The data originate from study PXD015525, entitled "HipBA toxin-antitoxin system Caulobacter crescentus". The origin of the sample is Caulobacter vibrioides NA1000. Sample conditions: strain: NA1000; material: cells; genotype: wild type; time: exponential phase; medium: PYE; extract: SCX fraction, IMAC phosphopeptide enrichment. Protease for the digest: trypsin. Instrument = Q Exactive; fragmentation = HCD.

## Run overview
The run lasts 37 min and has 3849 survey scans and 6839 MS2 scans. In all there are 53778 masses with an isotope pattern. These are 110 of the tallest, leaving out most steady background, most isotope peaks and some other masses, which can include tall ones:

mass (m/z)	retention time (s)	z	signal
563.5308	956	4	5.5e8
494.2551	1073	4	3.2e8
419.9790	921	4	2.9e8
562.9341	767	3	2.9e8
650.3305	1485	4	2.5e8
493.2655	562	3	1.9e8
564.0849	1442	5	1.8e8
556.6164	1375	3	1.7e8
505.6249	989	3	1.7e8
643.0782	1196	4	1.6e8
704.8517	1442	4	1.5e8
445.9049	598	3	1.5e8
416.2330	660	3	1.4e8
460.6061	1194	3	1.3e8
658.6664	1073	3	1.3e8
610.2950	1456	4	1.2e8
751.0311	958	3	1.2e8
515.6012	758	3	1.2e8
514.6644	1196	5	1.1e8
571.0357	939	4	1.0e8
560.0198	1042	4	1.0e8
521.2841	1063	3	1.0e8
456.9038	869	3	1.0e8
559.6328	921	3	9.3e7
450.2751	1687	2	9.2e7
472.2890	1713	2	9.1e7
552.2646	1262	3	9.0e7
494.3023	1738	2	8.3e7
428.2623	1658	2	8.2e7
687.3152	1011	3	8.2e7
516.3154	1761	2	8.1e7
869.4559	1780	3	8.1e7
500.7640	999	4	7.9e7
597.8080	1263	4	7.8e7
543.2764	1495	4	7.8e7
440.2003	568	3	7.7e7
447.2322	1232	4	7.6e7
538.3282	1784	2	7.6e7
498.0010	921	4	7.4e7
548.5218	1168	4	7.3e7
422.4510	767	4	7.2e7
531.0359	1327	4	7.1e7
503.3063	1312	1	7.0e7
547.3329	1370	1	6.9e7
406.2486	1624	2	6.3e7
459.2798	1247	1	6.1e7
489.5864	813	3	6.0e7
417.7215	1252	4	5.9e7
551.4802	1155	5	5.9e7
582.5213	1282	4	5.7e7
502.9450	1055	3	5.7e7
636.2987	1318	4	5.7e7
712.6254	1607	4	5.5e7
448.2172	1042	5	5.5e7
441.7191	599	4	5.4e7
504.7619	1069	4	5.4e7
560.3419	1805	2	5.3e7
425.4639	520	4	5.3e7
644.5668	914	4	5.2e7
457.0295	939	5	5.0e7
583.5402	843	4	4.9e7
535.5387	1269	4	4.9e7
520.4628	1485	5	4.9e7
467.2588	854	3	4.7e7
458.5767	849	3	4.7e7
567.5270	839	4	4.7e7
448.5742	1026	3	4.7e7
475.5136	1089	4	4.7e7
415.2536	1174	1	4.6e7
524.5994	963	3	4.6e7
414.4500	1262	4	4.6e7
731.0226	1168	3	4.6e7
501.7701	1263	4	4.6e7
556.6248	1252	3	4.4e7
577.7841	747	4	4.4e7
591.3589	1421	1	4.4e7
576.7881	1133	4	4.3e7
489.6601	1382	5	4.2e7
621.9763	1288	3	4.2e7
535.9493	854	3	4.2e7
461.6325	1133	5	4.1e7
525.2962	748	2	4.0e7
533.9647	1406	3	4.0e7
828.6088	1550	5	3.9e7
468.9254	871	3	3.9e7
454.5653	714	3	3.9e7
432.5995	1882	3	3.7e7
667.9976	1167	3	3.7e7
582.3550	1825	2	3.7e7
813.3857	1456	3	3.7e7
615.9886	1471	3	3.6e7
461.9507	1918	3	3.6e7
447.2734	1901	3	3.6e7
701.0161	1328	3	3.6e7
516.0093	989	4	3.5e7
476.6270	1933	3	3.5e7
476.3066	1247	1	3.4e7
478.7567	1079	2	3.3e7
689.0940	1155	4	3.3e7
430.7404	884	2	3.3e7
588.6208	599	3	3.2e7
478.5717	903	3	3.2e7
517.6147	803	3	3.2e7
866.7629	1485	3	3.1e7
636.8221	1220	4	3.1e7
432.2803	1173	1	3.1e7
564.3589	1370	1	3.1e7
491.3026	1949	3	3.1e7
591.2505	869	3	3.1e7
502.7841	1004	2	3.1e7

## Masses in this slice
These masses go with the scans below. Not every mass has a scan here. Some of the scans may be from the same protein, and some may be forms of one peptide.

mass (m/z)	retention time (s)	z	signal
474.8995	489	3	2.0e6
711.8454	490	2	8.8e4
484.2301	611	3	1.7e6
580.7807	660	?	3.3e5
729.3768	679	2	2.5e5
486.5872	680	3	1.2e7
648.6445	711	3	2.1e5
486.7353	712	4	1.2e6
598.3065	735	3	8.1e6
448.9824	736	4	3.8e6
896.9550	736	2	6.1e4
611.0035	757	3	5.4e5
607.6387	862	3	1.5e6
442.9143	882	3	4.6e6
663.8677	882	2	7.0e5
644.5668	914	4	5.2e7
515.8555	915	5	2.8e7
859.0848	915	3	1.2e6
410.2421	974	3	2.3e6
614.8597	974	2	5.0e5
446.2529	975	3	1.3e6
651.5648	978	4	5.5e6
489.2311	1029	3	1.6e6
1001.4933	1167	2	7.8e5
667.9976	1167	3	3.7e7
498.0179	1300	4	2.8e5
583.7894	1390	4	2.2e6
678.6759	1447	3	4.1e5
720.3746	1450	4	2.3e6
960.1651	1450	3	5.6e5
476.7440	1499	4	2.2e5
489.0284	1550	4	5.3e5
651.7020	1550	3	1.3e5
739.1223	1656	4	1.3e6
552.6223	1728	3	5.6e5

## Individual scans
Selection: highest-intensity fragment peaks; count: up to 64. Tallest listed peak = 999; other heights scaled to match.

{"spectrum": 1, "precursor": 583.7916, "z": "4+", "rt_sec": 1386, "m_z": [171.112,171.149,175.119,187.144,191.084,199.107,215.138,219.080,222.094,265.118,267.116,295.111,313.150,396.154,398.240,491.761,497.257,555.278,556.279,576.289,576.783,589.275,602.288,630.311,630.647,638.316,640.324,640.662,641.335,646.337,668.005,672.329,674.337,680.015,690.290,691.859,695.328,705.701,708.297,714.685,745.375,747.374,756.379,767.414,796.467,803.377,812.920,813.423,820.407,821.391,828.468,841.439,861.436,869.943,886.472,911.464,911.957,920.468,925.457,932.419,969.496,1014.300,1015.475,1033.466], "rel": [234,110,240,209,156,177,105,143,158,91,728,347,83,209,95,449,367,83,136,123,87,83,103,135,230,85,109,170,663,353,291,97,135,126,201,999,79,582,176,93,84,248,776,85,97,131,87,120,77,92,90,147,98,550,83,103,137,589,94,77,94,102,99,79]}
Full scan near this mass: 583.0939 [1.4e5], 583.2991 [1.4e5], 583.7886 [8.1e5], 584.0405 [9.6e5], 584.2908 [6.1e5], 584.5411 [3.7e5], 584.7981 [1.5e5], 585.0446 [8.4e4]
Peptide matches:
1) MYTPTGGIETLGELRTDQHGR (0.99)
Protein: L-lysine 6-oxidase (CCNA_00591, A0A0H3C436)
Annotation: 171.112 [GI internal] | 175.119 [y1] | 187.144 [TL-CO internal] | 199.107 [TP internal] | 215.138 [TL internal] | 265.118 [YT internal] | 267.116 [a2] | 295.111 [b2] | 313.150 [PTGG internal] | 396.154 [b3] | 491.761 [y8 2+] | 497.257 [y4] | 555.278 [PTGGIE internal] | 556.279 [y9 2+] | 641.335 [y11 2+] | 646.337 [y18 3+] | 680.015 [y19 3+] | 690.290 [b7-H2O] | 691.859 [y12 2+] | 708.297 [b7] | 747.374 [y13-H2O 2+] | 756.379 [y13 2+] | 803.377 [b8-H2O] | 812.920 [y14 2+] | 813.423 [y14 2+ isotope] | 821.391 [b8] | 841.439 [y15 2+] | 861.436 [y16-NH3 2+] | 869.943 [y16 2+] | 911.464 [y17-H2O 2+] | 911.957 [y17-NH3 2+] | 920.468 [y17 2+] | 932.419 [b9-H2O] | 1033.466 [b10-H2O]

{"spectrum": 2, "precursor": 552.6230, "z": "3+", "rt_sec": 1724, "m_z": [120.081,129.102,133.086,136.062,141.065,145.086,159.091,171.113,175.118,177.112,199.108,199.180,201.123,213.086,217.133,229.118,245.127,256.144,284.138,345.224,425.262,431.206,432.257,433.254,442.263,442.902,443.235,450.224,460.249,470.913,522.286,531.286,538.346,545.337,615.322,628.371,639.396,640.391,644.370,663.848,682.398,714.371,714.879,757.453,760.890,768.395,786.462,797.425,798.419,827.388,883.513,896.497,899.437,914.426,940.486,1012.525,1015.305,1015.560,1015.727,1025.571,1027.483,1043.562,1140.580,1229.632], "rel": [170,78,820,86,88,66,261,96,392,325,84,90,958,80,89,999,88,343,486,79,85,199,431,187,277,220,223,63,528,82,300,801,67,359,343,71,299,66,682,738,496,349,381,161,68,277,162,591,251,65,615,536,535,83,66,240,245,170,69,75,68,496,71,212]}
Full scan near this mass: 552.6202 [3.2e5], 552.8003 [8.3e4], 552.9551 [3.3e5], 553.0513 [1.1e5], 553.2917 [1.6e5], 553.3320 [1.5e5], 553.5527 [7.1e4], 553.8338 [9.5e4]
Peptide matches:
1) VETPWFVDHLSLGR (0.99)
Protein: Lumazine-binding domain protein (CCNA_00889, A0A0H3C5U5)
Annotation: 120.081 [F immonium] | 159.091 [W immonium] | 171.113 [LG internal] | 175.118 [y1] | 201.123 [a2] | 229.118 [b2] | 256.144 [PW-CO internal] | 284.138 [PW internal] | 345.224 [y3] | 431.206 [PWF internal] | 432.257 [y4] | 442.902 [y11 3+] | 443.235 [y11 3+ isotope] | 522.286 [y9 2+] | 545.337 [y5] | 615.322 [y10 2+] | 663.848 [y11 2+] | 682.398 [y6] | 714.371 [y12 2+] | 714.879 [y12 2+ isotope] | 797.425 [y7] | 896.497 [y8] | 1043.562 [y9] | 1229.632 [y10]
Apparently also in the isolation window: TPDRAAVGMILAGLDR, 3+, precursor 552.64. Ions: 199.108 [b2] | 460.249 [y4] | 531.286 [y5] | 644.370 [y6] | 757.453 [y7] | 768.395 [b8] | 899.437 [b9] | 1012.525 [b10]

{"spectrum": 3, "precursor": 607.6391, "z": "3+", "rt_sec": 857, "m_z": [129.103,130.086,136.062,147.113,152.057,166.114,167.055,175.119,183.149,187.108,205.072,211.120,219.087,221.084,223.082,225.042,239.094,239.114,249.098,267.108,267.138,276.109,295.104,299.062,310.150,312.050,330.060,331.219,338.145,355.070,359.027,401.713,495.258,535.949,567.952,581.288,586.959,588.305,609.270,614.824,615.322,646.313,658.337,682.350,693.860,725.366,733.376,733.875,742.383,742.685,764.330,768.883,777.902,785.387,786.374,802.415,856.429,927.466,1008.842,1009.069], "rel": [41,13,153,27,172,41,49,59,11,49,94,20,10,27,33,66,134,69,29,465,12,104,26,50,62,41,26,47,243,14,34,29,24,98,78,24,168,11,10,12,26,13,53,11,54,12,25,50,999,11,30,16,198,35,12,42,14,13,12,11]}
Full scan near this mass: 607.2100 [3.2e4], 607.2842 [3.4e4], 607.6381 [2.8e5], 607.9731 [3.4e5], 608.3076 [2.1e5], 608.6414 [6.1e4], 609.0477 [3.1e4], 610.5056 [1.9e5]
Peptide matches:
1) (fo)-THAPASGNLAAPSSAERR (0.85)
Protein: Translation initiation factor IF-2 (infB, Q9AC25)
Annotation: 166.114 [y2 2+] | 175.119 [y1] | 239.114 [a2] | 249.098 [b2-H2O] | 267.108 [b2] | 310.150 [a3] | 331.219 [y2] | 338.145 [b3] | 401.713 [y7 2+] | 495.258 [y15 3+] | 614.824 [y12 2+] | 658.337 [y13 2+] | 693.860 [y14 2+] | 733.376 [y15-H2O 2+] | 733.875 [y15-NH3 2+] | 742.383 [y15 2+] | 764.330 [b8] | 777.902 [y16 2+] | 785.387 [y7-NH3] | 802.415 [y7] | 856.429 [y8-NH3] | 927.466 [y9-NH3]

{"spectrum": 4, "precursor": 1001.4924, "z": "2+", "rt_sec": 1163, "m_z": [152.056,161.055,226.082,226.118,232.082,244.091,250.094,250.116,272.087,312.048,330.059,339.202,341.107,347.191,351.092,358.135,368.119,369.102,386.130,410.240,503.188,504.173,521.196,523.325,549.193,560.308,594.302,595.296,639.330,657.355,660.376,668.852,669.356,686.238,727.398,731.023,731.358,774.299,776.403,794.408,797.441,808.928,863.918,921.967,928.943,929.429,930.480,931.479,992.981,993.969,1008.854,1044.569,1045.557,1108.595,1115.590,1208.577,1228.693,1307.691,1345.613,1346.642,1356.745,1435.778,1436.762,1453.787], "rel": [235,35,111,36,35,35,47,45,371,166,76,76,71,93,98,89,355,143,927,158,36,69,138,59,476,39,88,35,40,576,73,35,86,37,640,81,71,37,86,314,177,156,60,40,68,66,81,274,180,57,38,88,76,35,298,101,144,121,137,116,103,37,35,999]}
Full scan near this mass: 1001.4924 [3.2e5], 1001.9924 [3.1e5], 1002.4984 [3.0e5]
Peptide matches:
1) (fo)-DQNYPGAIAIHHPNVAEK (0.85)
Protein: Protease 1 (P15636, Achromobacter lyticus), a common contaminant
Annotation: 226.118 [PGA internal] | 244.091 [a2] | 272.087 [b2] | 339.202 [PGAI internal] | 347.191 [y3] | 358.135 [a3] | 368.119 [b3-H2O] | 369.102 [b3-NH3] | 386.130 [b3] | 410.240 [PGAIA internal] | 521.196 [a4] | 523.325 [PGAIAI internal] | 549.193 [b4] | 560.308 [y5] | 657.355 [y6] | 686.238 [b6-NH3] | 727.398 [y14 2+] | 774.299 [b7] | 776.403 [y7-H2O] | 794.408 [y7] | 808.928 [y15 2+] | 863.918 [b16 2+] | 931.479 [y8] | 992.981 [parent-NH3 2+] | 1044.569 [y9] | 1115.590 [y10] | 1208.577 [b11] | 1228.693 [y11] | 1345.613 [b12] | 1356.745 [y13] | 1435.778 [y14-H2O] | 1436.762 [y14-NH3] | 1453.787 [y14]

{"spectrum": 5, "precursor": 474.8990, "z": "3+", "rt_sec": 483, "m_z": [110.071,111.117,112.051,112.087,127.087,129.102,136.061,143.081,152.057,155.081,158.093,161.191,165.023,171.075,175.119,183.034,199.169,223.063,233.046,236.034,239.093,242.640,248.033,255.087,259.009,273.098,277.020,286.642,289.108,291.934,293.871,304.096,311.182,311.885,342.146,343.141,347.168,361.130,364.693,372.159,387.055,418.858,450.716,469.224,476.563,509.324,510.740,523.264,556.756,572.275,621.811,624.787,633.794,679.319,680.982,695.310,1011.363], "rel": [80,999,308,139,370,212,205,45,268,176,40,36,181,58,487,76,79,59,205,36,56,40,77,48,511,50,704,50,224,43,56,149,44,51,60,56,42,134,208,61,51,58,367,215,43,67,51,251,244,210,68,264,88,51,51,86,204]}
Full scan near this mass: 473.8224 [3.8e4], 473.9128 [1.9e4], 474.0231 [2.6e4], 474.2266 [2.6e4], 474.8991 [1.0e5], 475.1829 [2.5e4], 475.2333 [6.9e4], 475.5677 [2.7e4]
Peptide matches:
1) GPRPDGDRPQGDR (0.99)
Protein: Translation initiation factor IF-2 (infB, Q9AC25)
Annotation: 112.087 [R-NH3 immonium] | 127.087 [a2] | 155.081 [b2] | 158.093 [y1-NH3] | 175.119 [y1] | 286.642 [y5 2+] | 311.182 [b3] | 347.168 [y3] | 364.693 [y6 2+] | 450.716 [y8 2+] | 469.224 [parent-NH3 3+] | 523.264 [b5] | 556.756 [y10 2+] | 572.275 [y5] | 624.787 [b12 2+] | 695.310 [b7]

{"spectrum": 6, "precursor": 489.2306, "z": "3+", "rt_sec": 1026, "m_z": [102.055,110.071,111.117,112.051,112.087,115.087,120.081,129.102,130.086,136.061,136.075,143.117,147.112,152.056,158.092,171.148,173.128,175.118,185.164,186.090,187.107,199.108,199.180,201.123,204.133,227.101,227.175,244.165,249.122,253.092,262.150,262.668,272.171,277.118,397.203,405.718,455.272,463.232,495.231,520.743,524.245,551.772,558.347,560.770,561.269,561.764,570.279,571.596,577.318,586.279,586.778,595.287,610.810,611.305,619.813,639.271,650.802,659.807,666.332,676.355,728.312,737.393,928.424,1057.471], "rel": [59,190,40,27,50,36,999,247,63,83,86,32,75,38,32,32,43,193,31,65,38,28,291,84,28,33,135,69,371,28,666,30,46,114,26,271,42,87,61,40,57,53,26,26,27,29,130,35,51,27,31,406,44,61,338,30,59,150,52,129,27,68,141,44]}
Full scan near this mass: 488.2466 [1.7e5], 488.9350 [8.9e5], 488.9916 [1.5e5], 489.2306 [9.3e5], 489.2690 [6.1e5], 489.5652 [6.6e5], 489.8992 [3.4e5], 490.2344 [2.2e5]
Peptide matches:
1) FESLGRHDFDSR (0.99)
Protein: DUF983 domain-containing protein (CCNA_03214, A0A0H3CCP1)
Annotation: 102.055 [E immonium] | 110.071 [H immonium] | 112.087 [R-NH3 immonium] | 120.081 [F immonium] | 158.092 [y1-NH3] | 173.128 [SL-CO internal] | 175.118 [y1] | 201.123 [SL internal] | 249.122 [a2] | 253.092 [HD internal] | 262.150 [y2] | 277.118 [b2] | 495.231 [y8 2+] | 524.245 [y4] | 551.772 [y9 2+] | 586.279 [y10-H2O 2+] | 586.778 [y10-NH3 2+] | 595.287 [y10 2+] | 639.271 [y5] | 650.802 [y11-H2O 2+] | 659.807 [y11 2+]

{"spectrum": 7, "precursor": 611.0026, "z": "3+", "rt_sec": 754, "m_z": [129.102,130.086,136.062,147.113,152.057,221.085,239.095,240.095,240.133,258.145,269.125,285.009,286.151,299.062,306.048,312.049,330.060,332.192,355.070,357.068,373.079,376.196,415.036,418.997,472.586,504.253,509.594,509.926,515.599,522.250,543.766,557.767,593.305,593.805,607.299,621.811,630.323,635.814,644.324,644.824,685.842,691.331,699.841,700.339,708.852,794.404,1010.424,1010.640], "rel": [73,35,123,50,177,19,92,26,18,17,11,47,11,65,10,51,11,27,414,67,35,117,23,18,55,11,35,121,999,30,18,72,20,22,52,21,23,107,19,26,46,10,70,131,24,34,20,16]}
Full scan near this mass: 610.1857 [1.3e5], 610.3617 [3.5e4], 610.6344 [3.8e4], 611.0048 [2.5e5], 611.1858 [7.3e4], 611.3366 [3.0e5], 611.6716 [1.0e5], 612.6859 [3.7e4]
Peptide matches:
1) KGESLDAVATAAQSKVQK (0.50)
Protein: a variant or close relative of Parvulin-like PPIase (CCNA_01971, A0A0H3C975), if the peptide is right
Annotation: 129.102 [y1-H2O] | 130.086 [y1-NH3] | 147.113 [y1] | 258.145 [b5 2+] | 621.811 [b13 2+]

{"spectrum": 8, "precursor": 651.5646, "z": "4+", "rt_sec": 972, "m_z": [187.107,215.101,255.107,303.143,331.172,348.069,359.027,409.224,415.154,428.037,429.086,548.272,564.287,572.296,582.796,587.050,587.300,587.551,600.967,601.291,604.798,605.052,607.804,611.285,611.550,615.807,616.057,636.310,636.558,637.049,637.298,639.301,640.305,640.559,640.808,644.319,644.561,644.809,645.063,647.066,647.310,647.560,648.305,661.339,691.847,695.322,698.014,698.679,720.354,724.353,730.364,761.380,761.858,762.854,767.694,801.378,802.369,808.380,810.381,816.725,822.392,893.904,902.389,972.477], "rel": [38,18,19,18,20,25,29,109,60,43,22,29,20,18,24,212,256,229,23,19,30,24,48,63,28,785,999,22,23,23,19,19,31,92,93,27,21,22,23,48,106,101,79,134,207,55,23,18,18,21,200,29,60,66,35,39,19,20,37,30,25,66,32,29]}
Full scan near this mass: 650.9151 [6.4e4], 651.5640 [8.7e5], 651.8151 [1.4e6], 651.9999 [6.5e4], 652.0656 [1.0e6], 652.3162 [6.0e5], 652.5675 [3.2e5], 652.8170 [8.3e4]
Peptide matches:
1) (fo)-DDRPSTTTYRPAPQGDRPFNQR (0.30)
Protein: Translation initiation factor IF-2 (infB, Q9AC25), if the peptide is right
Annotation: 331.172 [y5 2+] | 409.224 [y6 2+] | 415.154 [b3] | 564.287 [y4] | 587.050 [y20 4+] | 587.300 [y20 4+ isotope] | 587.551 [y20 4+ 2nd isotope] | 607.804 [y10 2+] | 611.285 [b10 2+] | 615.807 [y21 4+] | 616.057 [y21 4+ isotope] | 644.319 [y5-NH3] | 647.066 [parent-H2O 4+] | 647.310 [parent-NH3 4+] | 647.560 [parent-NH3 4+ isotope] | 648.305 [b17 3+] | 661.339 [y5] | 691.847 [y12 2+] | 695.322 [b12 2+] | 698.014 [y18 3+] | 730.364 [y19 3+] | 761.380 [y13-NH3 2+] | 767.694 [b20 3+] | 810.381 [b21 3+] | 893.904 [b16 2+] | 902.389 [b8] | 972.477 [y8-NH3]

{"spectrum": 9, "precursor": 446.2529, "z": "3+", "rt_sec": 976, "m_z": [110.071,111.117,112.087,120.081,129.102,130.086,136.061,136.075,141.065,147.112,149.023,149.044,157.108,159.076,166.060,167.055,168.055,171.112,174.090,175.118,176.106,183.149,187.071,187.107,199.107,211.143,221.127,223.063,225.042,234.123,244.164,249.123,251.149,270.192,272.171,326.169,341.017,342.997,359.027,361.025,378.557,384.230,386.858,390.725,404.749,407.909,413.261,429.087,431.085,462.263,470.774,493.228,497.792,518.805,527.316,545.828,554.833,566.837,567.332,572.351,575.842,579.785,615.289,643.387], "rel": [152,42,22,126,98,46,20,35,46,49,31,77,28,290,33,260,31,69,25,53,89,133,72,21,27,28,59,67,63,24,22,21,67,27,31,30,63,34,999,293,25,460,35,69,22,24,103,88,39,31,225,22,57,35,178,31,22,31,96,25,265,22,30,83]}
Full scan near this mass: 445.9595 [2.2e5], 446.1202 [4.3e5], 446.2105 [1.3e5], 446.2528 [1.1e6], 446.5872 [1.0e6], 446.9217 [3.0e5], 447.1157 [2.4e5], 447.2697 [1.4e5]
Peptide matches:
1) DAPIDLAGRRPR (0.99)
Protein: protein O-GlcNAc transferase (CCNA_01164, A0A0H3C799)
Annotation: 112.087 [R-NH3 immonium] | 157.108 [y1-H2O] | 159.076 [a2] | 175.118 [y1] | 187.071 [b2] | 272.171 [y2] | 326.169 [PID internal] | 384.230 [y10 3+] | 404.749 [y7-NH3 2+] | 407.909 [y11 3+] | 413.261 [y7 2+] | 462.263 [y8-NH3 2+] | 470.774 [y8 2+] | 518.805 [y9-NH3 2+] | 527.316 [y9 2+] | 566.837 [y10-H2O 2+] | 567.332 [y10-NH3 2+] | 575.842 [y10 2+]

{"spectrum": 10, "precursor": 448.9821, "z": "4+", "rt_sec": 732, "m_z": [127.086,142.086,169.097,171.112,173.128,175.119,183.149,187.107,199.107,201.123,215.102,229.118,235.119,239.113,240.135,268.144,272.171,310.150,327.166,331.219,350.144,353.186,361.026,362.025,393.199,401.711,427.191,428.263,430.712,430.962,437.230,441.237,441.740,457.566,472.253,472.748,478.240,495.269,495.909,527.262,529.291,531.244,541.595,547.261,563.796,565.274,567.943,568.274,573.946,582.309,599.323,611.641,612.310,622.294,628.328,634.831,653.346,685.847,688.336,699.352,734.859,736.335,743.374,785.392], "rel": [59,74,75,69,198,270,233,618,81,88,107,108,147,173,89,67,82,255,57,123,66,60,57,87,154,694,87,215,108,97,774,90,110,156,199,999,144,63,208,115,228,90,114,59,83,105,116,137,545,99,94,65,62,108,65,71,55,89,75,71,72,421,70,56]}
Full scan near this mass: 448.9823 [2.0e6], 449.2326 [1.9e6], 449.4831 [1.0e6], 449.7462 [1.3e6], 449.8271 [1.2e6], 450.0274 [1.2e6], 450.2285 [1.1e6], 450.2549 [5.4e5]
Compared with scan 3, this peptide measures about 28.00 Da lighter. Recurring here: scan 3's y1, y2 and y7 2+. Shifted by that mass: that scan's b2 to 239.113, b3 to 310.150, b8 to 736.335.
Peptide matches:
1) THAPASGNLAAPSSAERR (0.99)
Protein: Translation initiation factor IF-2 (infB, Q9AC25)
Annotation: 169.097 [AP internal] | 175.119 [y1] | 239.113 [b2] | 240.135 [APA internal] | 268.144 [y7 3+] | 310.150 [b3] | 327.166 [APAS internal] | 331.219 [y2] | 353.186 [y6 2+] | 393.199 [y7-NH3 2+] | 401.711 [y7 2+] | 427.191 [PASGN internal] | 437.230 [y8 2+] | 472.748 [y9 2+] | 478.240 [b5] | 529.291 [y10 2+] | 547.261 [b6-H2O] | 565.274 [b6] | 622.294 [b7] | 688.336 [y6-NH3] | 736.335 [b8] | 785.392 [y7-NH3]

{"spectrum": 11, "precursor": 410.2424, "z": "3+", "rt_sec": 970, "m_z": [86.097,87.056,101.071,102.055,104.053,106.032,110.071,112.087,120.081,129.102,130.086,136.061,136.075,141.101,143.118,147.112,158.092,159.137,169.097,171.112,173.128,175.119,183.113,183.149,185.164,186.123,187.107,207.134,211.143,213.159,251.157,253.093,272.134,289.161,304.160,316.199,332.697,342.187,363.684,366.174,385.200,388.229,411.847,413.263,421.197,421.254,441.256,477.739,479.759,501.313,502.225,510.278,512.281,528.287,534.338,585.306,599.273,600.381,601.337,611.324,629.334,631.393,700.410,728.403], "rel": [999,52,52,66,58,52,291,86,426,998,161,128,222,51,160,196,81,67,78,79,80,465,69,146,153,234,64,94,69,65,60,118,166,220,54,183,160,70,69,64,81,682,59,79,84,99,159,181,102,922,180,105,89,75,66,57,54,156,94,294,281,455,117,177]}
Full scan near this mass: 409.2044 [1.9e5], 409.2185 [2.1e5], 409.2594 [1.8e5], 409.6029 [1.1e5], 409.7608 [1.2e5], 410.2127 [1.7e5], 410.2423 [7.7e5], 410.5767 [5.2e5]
Peptide matches:
1) GRGAVSTVLVNR (0.99)
Protein: Translation initiation factor IF-2 (infB, Q9AC25)
Annotation: 86.097 [L/I immonium] | 87.056 [N immonium] | 112.087 [R-NH3 immonium] | 143.118 [AV-CO internal] | 158.092 [y1-NH3] | 169.097 [VS-H2O internal] | 171.112 [AV internal] | 175.119 [y1] | 185.164 [VL-CO internal] | 187.107 [VS internal] | 213.159 [VL internal] | 251.157 [y4 2+] | 272.134 [y2-NH3] | 289.161 [y2] | 342.187 [b4] | 388.229 [y3] | 413.263 [a5] | 441.256 [b5] | 501.313 [y4] | 510.278 [b6-H2O] | 528.287 [b6] | 600.381 [y5] | 601.337 [a7] | 611.324 [b7-H2O] | 629.334 [b7] | 700.410 [a8] | 728.403 [b8]

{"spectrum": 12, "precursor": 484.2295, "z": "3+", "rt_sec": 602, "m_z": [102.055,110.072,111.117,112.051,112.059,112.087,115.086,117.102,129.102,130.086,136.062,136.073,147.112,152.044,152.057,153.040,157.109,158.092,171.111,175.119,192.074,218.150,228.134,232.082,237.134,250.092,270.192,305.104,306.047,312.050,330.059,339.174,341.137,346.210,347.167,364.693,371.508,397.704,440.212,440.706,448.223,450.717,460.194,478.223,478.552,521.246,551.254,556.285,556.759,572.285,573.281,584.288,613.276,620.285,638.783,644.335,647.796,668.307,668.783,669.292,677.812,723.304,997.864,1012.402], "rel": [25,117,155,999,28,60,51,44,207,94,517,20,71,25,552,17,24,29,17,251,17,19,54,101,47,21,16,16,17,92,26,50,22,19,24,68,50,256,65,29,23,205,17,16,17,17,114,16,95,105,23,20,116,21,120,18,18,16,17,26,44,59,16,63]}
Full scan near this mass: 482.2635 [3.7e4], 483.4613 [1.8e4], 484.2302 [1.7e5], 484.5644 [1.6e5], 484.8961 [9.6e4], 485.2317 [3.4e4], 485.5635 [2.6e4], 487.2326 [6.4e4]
Relative to scan 5, the neutral mass is about 27.99 Da heavier. Shared peaks include scan 5's y1, y3, y5, y6 2+, y8 2+ and y10 2+. Shifted by that mass, divided by the ion's charge: scan 5's b3 to 339.174, b5 to 551.254, b7 to 723.304, b12 2+ to 638.783.
Peptide matches:
1) (fo)-GPRPDGDRPQGDR (0.70)
Protein: Translation initiation factor IF-2 (infB, Q9AC25), if the peptide is right
Annotation: 112.087 [R-NH3 immonium] | 157.109 [y1-H2O] | 158.092 [y1-NH3] | 175.119 [y1] | 339.174 [b3] | 347.167 [y3] | 364.693 [y6 2+] | 371.508 [y10 3+] | 440.212 [b8 2+] | 450.717 [y8 2+] | 478.223 [parent-H2O 3+] | 478.552 [parent-NH3 3+] | 551.254 [b5] | 556.759 [y10 2+] | 572.285 [y5] | 638.783 [b12 2+] | 723.304 [b7]

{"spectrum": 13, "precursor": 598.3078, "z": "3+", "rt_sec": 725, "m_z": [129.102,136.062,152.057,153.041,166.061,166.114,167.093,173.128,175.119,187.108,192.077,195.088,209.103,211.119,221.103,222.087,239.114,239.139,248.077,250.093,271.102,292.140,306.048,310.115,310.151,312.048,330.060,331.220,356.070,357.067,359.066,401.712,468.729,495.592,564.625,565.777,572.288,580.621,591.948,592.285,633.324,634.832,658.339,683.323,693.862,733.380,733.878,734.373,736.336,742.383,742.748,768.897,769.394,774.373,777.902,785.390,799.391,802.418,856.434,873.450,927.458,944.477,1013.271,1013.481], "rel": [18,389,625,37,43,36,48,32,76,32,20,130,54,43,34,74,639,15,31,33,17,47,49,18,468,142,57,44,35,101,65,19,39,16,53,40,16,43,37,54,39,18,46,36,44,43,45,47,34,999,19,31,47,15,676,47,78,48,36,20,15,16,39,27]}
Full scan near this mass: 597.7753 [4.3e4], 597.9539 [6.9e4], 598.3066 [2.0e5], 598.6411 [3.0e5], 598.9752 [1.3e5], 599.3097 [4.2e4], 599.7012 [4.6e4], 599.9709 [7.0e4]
The same neutral mass as scan 10, in a different charge state and at about the same time. The peaks in common include scan 10's b2, b3, b8, y1, y2 and y7 2+.
Peptide matches:
1) THAPASGNLAAPSSAERR (0.99)
Protein: Translation initiation factor IF-2 (infB, Q9AC25)
Annotation: 166.114 [y2 2+] | 175.119 [y1] | 209.103 [HA internal] | 211.119 [a2] | 221.103 [b2-H2O] | 239.114 [b2] | 292.140 [b3-H2O] | 310.151 [b3] | 331.220 [y2] | 401.712 [y7 2+] | 564.625 [y17 3+] | 658.339 [y13 2+] | 693.862 [y14 2+] | 733.380 [y15-H2O 2+] | 733.878 [y15-H2O 2+ isotope] | 736.336 [b8] | 742.383 [y15 2+] | 768.897 [y16-H2O 2+] | 769.394 [y16-NH3 2+] | 777.902 [y16 2+] | 785.390 [y7-NH3] | 802.418 [y7] | 856.434 [y8-NH3] | 873.450 [y8] | 927.458 [y9-NH3]

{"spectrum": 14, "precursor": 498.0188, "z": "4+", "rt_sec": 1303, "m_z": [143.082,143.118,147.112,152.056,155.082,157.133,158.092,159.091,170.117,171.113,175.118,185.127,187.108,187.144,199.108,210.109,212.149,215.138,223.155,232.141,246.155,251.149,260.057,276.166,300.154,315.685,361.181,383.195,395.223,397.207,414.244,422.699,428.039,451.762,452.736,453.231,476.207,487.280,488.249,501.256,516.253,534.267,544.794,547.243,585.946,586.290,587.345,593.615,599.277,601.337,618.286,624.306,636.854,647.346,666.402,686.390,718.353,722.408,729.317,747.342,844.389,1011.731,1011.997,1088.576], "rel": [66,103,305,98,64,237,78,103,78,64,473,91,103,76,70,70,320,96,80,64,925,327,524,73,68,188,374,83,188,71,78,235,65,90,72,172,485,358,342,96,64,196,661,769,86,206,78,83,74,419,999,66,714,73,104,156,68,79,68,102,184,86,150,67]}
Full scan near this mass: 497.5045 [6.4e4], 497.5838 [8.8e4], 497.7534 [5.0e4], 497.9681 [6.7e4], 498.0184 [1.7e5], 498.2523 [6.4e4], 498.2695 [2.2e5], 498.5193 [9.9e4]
Peptide matches:
1) LADPVAHRDLIAVAADDAR (0.99)
Protein: ATP-dependent DNA helicase recG (recG, A0A0H3C9J8)
Annotation: 143.082 [AA internal] | 143.118 [VA-CO internal] | 157.133 [a2] | 158.092 [y1-NH3] | 171.113 [VA internal] | 175.118 [y1] | 185.127 [b2] | 246.155 [y2] | 300.154 [b3] | 361.181 [y3] | 397.207 [b4] | 476.207 [y4] | 488.249 [b9 2+] | 544.794 [b10 2+] | 547.243 [y5] | 601.337 [b11 2+] | 618.286 [y6] | 636.854 [b12 2+] | 686.390 [b13 2+] | 1088.576 [b10]

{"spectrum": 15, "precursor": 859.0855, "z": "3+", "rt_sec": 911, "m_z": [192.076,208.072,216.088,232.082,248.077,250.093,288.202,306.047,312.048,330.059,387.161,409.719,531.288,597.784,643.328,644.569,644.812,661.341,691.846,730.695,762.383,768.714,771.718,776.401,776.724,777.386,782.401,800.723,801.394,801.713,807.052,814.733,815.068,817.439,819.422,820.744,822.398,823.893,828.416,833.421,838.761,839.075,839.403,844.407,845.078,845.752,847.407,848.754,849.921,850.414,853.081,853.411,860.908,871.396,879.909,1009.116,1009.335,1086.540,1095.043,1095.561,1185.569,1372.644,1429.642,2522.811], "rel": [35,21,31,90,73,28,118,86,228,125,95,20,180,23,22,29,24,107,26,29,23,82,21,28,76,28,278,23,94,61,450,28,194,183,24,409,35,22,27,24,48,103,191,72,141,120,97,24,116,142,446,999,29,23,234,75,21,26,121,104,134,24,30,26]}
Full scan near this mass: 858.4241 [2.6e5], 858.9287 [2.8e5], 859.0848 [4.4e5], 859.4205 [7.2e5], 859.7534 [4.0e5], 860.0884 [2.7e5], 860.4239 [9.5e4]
Peptide matches:
1) DDRPSTTTYRPAPQGDRPFNQR (0.90)
Protein: Translation initiation factor IF-2 (infB, Q9AC25)
Annotation: 387.161 [b3] | 643.328 [y11 2+] | 661.341 [y5] | 691.846 [y12 2+] | 782.401 [y20 3+] | 817.439 [y6] | 820.744 [y21 3+] | 822.398 [b15 2+] | 853.081 [parent-H2O 3+] | 853.411 [parent-NH3 3+] | 871.396 [b16-NH3 2+] | 879.909 [b16 2+] | 1086.540 [y19-NH3 2+] | 1095.043 [y19 2+]

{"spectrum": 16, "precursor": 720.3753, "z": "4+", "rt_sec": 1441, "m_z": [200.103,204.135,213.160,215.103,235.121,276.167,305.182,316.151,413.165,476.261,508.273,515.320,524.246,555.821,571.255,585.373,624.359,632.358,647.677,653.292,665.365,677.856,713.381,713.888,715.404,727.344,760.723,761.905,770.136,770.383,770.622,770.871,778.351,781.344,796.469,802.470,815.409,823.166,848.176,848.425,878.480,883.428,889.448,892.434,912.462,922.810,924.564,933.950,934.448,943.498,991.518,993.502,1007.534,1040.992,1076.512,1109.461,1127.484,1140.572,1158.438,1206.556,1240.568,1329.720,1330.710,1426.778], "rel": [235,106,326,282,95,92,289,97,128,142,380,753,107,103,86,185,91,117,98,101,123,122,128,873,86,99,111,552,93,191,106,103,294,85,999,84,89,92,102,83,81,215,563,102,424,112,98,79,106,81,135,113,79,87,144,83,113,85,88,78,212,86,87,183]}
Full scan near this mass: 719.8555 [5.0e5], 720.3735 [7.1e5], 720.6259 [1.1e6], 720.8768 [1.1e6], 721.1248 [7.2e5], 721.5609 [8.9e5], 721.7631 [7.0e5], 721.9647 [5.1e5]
Peptide matches:
1) LVADTVHEQMSQLPPTTRPFDPITGK (0.90)
Protein: Parvulin-like PPIase (CCNA_01971, A0A0H3C975)
Annotation: 204.135 [y2] | 213.160 [b2] | 305.182 [y3] | 316.151 [DTV internal] | 476.261 [y13 3+] | 515.320 [y5] | 665.365 [y12 2+] | 713.888 [y13 2+] | 760.723 [y20 3+] | 815.409 [b15-NH3 2+] | 889.448 [y24 3+] | 943.498 [y17 2+] | 993.502 [b9] | 1007.534 [y18 2+] | 1140.572 [y20 2+] | 1329.720 [y12] | 1426.778 [y13]

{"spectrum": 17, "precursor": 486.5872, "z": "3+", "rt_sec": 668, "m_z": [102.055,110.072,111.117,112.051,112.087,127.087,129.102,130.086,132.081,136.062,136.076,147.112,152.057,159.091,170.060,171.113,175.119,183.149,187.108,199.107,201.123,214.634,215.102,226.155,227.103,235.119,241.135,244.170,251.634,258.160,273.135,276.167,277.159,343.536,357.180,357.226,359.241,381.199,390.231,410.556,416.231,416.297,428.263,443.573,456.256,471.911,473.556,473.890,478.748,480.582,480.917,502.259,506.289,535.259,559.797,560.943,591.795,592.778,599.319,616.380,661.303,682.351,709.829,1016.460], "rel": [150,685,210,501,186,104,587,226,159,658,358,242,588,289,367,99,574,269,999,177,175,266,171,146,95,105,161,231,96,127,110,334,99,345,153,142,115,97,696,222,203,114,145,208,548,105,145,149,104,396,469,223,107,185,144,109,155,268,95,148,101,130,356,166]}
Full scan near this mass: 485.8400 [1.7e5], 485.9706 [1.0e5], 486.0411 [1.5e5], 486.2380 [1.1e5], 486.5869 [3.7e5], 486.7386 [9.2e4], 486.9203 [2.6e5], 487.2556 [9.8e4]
Peptide matches:
1) ENADRLTRPETR (0.90)
Protein: Parvulin-like PPIase (CCNA_01971, A0A0H3C975)
Annotation: 102.055 [a1] | 112.087 [R-NH3 immonium] | 175.119 [y1] | 251.634 [y4 2+] | 276.167 [y2] | 443.573 [y11 3+] | 478.748 [b8 2+] | 480.582 [parent-H2O 3+] | 480.917 [parent-H2O 3+ isotope] | 502.259 [y4] | 506.289 [y8-NH3 2+] | 591.795 [b10 2+] | 599.319 [y10-NH3 2+]

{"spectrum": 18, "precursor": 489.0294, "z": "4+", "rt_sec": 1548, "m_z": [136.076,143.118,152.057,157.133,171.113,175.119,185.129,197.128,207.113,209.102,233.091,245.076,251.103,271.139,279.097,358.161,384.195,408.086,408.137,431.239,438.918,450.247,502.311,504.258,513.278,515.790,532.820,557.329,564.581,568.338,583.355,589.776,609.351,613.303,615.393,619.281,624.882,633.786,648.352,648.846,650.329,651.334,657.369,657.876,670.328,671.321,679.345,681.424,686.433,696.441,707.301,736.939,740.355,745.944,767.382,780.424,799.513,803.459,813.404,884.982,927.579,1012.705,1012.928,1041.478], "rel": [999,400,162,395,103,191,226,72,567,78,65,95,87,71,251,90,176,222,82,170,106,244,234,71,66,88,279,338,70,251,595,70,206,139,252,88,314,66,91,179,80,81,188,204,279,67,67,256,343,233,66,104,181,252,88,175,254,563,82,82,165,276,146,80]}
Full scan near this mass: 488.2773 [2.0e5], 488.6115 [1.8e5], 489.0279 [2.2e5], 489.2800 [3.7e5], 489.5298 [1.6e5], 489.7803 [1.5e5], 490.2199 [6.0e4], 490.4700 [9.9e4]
Peptide matches:
1) LAYDELLAHQLALAQRK (0.99)
Protein: ATP-dependent DNA helicase recG (recG, A0A0H3C9J8)
Annotation: 136.076 [Y immonium] | 157.133 [a2] | 185.129 [b2] | 358.161 [DEL internal] | 450.247 [LAHQ internal] | 502.311 [y4] | 532.820 [y9 2+] | 568.338 [y10 2+] | 615.393 [y5] | 624.882 [y11 2+] | 681.424 [y12 2+] | 686.433 [y6] | 736.939 [y13-H2O 2+] | 745.944 [y13 2+] | 799.513 [y7] | 803.459 [y14 2+] | 884.982 [y15 2+] | 927.579 [y8]

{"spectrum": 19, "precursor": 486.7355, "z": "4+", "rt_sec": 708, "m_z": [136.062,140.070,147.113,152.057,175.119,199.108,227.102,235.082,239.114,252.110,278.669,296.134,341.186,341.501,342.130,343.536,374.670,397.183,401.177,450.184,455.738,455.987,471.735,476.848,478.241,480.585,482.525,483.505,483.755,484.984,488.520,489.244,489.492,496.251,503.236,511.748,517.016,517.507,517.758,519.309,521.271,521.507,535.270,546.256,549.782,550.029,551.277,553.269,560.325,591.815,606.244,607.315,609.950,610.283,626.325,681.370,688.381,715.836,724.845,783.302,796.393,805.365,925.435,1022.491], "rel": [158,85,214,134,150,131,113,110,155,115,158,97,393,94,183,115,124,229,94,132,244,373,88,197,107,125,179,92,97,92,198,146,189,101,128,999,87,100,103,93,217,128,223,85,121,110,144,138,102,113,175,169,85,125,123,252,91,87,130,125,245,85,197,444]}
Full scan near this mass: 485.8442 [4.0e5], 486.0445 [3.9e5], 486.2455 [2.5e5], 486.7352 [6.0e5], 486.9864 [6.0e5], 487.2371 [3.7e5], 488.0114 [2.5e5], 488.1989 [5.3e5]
Peptide matches:
1) VGTHTPNGGTPEDYRTNK (0.90)
Protein: CRP-family transcription regulator (CCNA_01478, A0A0H3C6P7)
Annotation: 147.113 [y1] | 296.134 [GTH internal] | 341.186 [y5 2+] | 341.501 [y8 3+] | 342.130 [PED internal] | 397.183 [GTHT internal] | 478.241 [b5-H2O] | 496.251 [b5] | 503.236 [y8-NH3 2+] | 511.748 [y8 2+] | 553.269 [y9-H2O 2+] | 610.283 [y11-H2O 2+] | 681.370 [y5] | 715.836 [y13-H2O 2+] | 724.845 [y13 2+] | 796.393 [y6] | 925.435 [y7] | 1022.491 [y8]

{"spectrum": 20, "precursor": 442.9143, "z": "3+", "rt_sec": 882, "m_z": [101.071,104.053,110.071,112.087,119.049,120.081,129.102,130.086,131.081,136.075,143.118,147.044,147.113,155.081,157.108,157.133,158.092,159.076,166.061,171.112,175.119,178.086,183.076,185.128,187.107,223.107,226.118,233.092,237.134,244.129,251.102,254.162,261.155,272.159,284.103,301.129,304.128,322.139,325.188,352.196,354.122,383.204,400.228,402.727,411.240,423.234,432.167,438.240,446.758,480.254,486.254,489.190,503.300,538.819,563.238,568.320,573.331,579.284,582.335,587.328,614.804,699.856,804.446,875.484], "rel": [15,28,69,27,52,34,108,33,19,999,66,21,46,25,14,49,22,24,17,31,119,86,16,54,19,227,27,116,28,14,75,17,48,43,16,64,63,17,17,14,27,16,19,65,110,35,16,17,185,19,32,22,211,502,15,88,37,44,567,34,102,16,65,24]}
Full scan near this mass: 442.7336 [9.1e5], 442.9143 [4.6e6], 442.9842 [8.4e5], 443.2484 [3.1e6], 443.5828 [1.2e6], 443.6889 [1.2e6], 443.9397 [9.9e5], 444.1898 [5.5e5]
Peptide matches:
1) YSALAPRPAPGAR (0.99)
Protein: Translation initiation factor IF-2 (infB, Q9AC25)
Annotation: 112.087 [R-NH3 immonium] | 131.081 [SA-CO internal] | 136.075 [Y immonium] | 155.081 [PG internal] | 157.108 [y1-H2O] | 157.133 [AL-CO internal] | 158.092 [y1-NH3] | 159.076 [SA internal] | 175.119 [y1] | 185.128 [AL internal] | 223.107 [a2] | 226.118 [APG internal] | 233.092 [b2-H2O] | 251.102 [b2] | 254.162 [PR internal] | 272.159 [SAL internal] | 304.128 [b3-H2O] | 322.139 [b3] | 383.204 [y4-NH3] | 400.228 [y4] | 402.727 [y8-NH3 2+] | 411.240 [y8 2+] | 438.240 [y9-NH3 2+] | 446.758 [y9 2+] | 503.300 [y10 2+] | 538.819 [y11 2+] | 568.320 [y6] | 573.331 [y12-H2O 2+] | 582.335 [y12 2+] | 804.446 [y8-NH3] | 875.484 [y9-NH3]

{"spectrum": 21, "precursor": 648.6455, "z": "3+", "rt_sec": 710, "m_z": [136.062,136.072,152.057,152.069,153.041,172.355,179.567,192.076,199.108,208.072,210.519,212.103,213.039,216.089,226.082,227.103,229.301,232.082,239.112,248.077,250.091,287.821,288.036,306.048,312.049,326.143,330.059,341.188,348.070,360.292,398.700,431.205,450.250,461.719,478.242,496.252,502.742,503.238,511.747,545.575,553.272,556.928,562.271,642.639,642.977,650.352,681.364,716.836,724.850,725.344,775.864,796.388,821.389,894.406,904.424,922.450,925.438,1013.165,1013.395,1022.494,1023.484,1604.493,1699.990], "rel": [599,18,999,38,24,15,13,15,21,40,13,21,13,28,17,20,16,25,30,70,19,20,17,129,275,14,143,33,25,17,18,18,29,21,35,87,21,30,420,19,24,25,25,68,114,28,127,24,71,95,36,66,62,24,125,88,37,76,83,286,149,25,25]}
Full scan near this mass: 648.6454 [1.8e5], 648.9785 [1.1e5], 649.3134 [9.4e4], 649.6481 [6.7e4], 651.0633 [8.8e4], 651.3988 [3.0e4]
The same neutral mass as scan 19, at another charge and at about the same time. Recurring here: that scan's b5, y5, y5 2+, y6, y7, y8, y8 2+ and y13 2+.
Peptide matches:
1) VGTHTPNGGTPEDYRTNK (0.90)
Protein: CRP-family transcription regulator (CCNA_01478, A0A0H3C6P7)
Annotation: 326.143 [PNGG internal] | 341.188 [y5 2+] | 398.700 [y6 2+] | 461.719 [b10 2+] | 478.242 [b5-H2O] | 496.252 [b5] | 502.742 [y8-H2O 2+] | 503.238 [y8-NH3 2+] | 511.747 [y8 2+] | 553.272 [y9-H2O 2+] | 562.271 [y9 2+] | 642.639 [parent-H2O 3+] | 642.977 [parent-NH3 3+] | 681.364 [y5] | 724.850 [y13 2+] | 796.388 [y6] | 821.389 [b9] | 894.406 [y16 2+] | 904.424 [b10-H2O] | 922.450 [b10] | 925.438 [y7] | 1022.494 [y8]

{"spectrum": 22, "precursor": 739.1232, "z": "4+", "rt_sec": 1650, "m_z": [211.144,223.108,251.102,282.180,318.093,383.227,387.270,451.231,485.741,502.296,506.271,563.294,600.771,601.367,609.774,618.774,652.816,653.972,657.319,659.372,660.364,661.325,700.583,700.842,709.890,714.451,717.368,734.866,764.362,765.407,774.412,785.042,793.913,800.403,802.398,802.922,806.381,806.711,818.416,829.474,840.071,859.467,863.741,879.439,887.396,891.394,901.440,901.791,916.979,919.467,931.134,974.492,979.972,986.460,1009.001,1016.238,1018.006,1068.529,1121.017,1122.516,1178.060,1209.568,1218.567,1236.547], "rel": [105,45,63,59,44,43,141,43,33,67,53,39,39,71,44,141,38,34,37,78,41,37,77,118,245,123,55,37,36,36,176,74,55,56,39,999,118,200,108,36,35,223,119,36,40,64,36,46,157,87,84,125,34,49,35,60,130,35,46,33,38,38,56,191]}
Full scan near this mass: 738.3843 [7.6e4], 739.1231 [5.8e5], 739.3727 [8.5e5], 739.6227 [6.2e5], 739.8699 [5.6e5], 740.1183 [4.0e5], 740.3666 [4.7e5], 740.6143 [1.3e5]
Peptide matches:
1) YSVRGPGTTSDDLGETGRFQDLVDIVR (0.99)
Protein: L-lysine 6-oxidase (CCNA_00591, A0A0H3C436)
Annotation: 223.108 [a2] | 251.102 [b2] | 318.093 [SDD internal] | 387.270 [y3] | 451.231 [b9-H2O 2+] | 502.296 [y4] | 506.271 [b4] | 563.294 [b5] | 601.367 [y5] | 609.774 [b12-H2O 2+] | 618.774 [b12 2+] | 659.372 [y11 2+] | 709.890 [y12 2+] | 714.451 [y6] | 717.368 [b7] | 734.866 [parent-NH3 4+] | 765.407 [y13-H2O 2+] | 774.412 [y13 2+] | 785.042 [b22 3+] | 793.913 [y14-H2O 2+] | 800.403 [b8-H2O] | 802.922 [y14 2+] | 818.416 [b8] | 829.474 [y7] | 859.467 [y15 2+] | 901.791 [y25 3+] | 916.979 [y16 2+] | 919.467 [b9] | 974.492 [y17 2+] | 1009.001 [y18-H2O 2+] | 1018.006 [y18 2+] | 1068.529 [y19 2+] | 1236.547 [b12]

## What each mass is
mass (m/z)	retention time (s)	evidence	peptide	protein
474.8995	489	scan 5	GPRPDGDRPQGDR	infB
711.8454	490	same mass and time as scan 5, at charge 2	GPRPDGDRPQGDR	infB
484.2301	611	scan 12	(fo)-GPRPDGDRPQGDR (uncertain)	infB, if the peptide is right
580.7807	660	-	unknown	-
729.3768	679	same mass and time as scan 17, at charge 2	ENADRLTRPETR	Parvulin-like PPIase (A0A0H3C975)
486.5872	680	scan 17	ENADRLTRPETR	Parvulin-like PPIase (A0A0H3C975)
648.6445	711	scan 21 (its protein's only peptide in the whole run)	VGTHTPNGGTPEDYRTNK	CRP-family transcription regulator (A0A0H3C6P7) (rests on one peptide)
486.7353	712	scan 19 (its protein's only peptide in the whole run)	VGTHTPNGGTPEDYRTNK	CRP-family transcription regulator (A0A0H3C6P7) (rests on one peptide)
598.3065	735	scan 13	THAPASGNLAAPSSAERR	infB
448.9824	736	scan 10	THAPASGNLAAPSSAERR	infB
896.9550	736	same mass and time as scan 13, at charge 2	THAPASGNLAAPSSAERR	infB
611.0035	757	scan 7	KGESLDAVATAAQSKVQK (only a guess)	a variant or close relative of Parvulin-like PPIase (A0A0H3C975), if the peptide is right
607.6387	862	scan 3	(fo)-THAPASGNLAAPSSAERR	infB
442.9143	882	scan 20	YSALAPRPAPGAR	infB
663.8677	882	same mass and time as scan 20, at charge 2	YSALAPRPAPGAR	infB
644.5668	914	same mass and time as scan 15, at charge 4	DDRPSTTTYRPAPQGDRPFNQR	infB
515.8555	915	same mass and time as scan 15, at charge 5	DDRPSTTTYRPAPQGDRPFNQR	infB
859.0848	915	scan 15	DDRPSTTTYRPAPQGDRPFNQR	infB
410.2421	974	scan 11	GRGAVSTVLVNR	infB
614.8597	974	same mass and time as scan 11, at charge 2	GRGAVSTVLVNR	infB
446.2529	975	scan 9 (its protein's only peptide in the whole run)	DAPIDLAGRRPR	protein O-GlcNAc transferase (A0A0H3C799) (rests on one peptide)
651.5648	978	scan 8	(fo)-DDRPSTTTYRPAPQGDRPFNQR (only a guess)	infB, if the peptide is right
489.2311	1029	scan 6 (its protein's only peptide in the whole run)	FESLGRHDFDSR	DUF983 domain-containing protein (A0A0H3CCP1) (rests on one peptide)
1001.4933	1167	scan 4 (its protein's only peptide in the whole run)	(fo)-DQNYPGAIAIHHPNVAEK	Protease 1 (P15636) of Achromobacter lyticus, a contaminant (rests on one peptide)
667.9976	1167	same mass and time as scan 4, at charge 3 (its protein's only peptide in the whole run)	(fo)-DQNYPGAIAIHHPNVAEK	Protease 1 (P15636) of Achromobacter lyticus, a contaminant (rests on one peptide)
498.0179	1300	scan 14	LADPVAHRDLIAVAADDAR	recG
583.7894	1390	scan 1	MYTPTGGIETLGELRTDQHGR	L-lysine 6-oxidase (A0A0H3C436)
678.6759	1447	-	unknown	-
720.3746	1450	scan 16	LVADTVHEQMSQLPPTTRPFDPITGK	Parvulin-like PPIase (A0A0H3C975)
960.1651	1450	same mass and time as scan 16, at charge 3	LVADTVHEQMSQLPPTTRPFDPITGK	Parvulin-like PPIase (A0A0H3C975)
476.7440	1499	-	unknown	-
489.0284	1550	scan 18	LAYDELLAHQLALAQRK	recG
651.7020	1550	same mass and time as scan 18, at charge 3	LAYDELLAHQLALAQRK	recG
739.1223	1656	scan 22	YSVRGPGTTSDDLGETGRFQDLVDIVR	L-lysine 6-oxidase (A0A0H3C436)
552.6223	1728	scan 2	VETPWFVDHLSLGR	Lumazine-binding domain protein (A0A0H3C5U5)

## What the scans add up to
- Scans 1 and 22: 2 peptides of L-lysine 6-oxidase (CCNA_00591, A0A0H3C436). These scans cover residues 222-242 and 612-638 of its 687 residues.
- Scans 3, 5, 10, 11, 13, 15 and 20: 5 peptides of Translation initiation factor IF-2 (infB, Q9AC25). These scans cover residues 51-68, 215-236, 260-272, 296-308 and 694-705 of its 1009 residues. Scans 8 and 12 may belong here too.
- Scans 14 and 18: 2 peptides of ATP-dependent DNA helicase recG (recG, A0A0H3C9J8). These scans cover residues 223-239 and 644-662 of its 698 residues.
- Scans 16 and 17: 2 peptides of Parvulin-like PPIase (CCNA_01971, A0A0H3C975). These scans cover residues 113-138 and 226-237 of its 654 residues. Scan 7 may belong here too.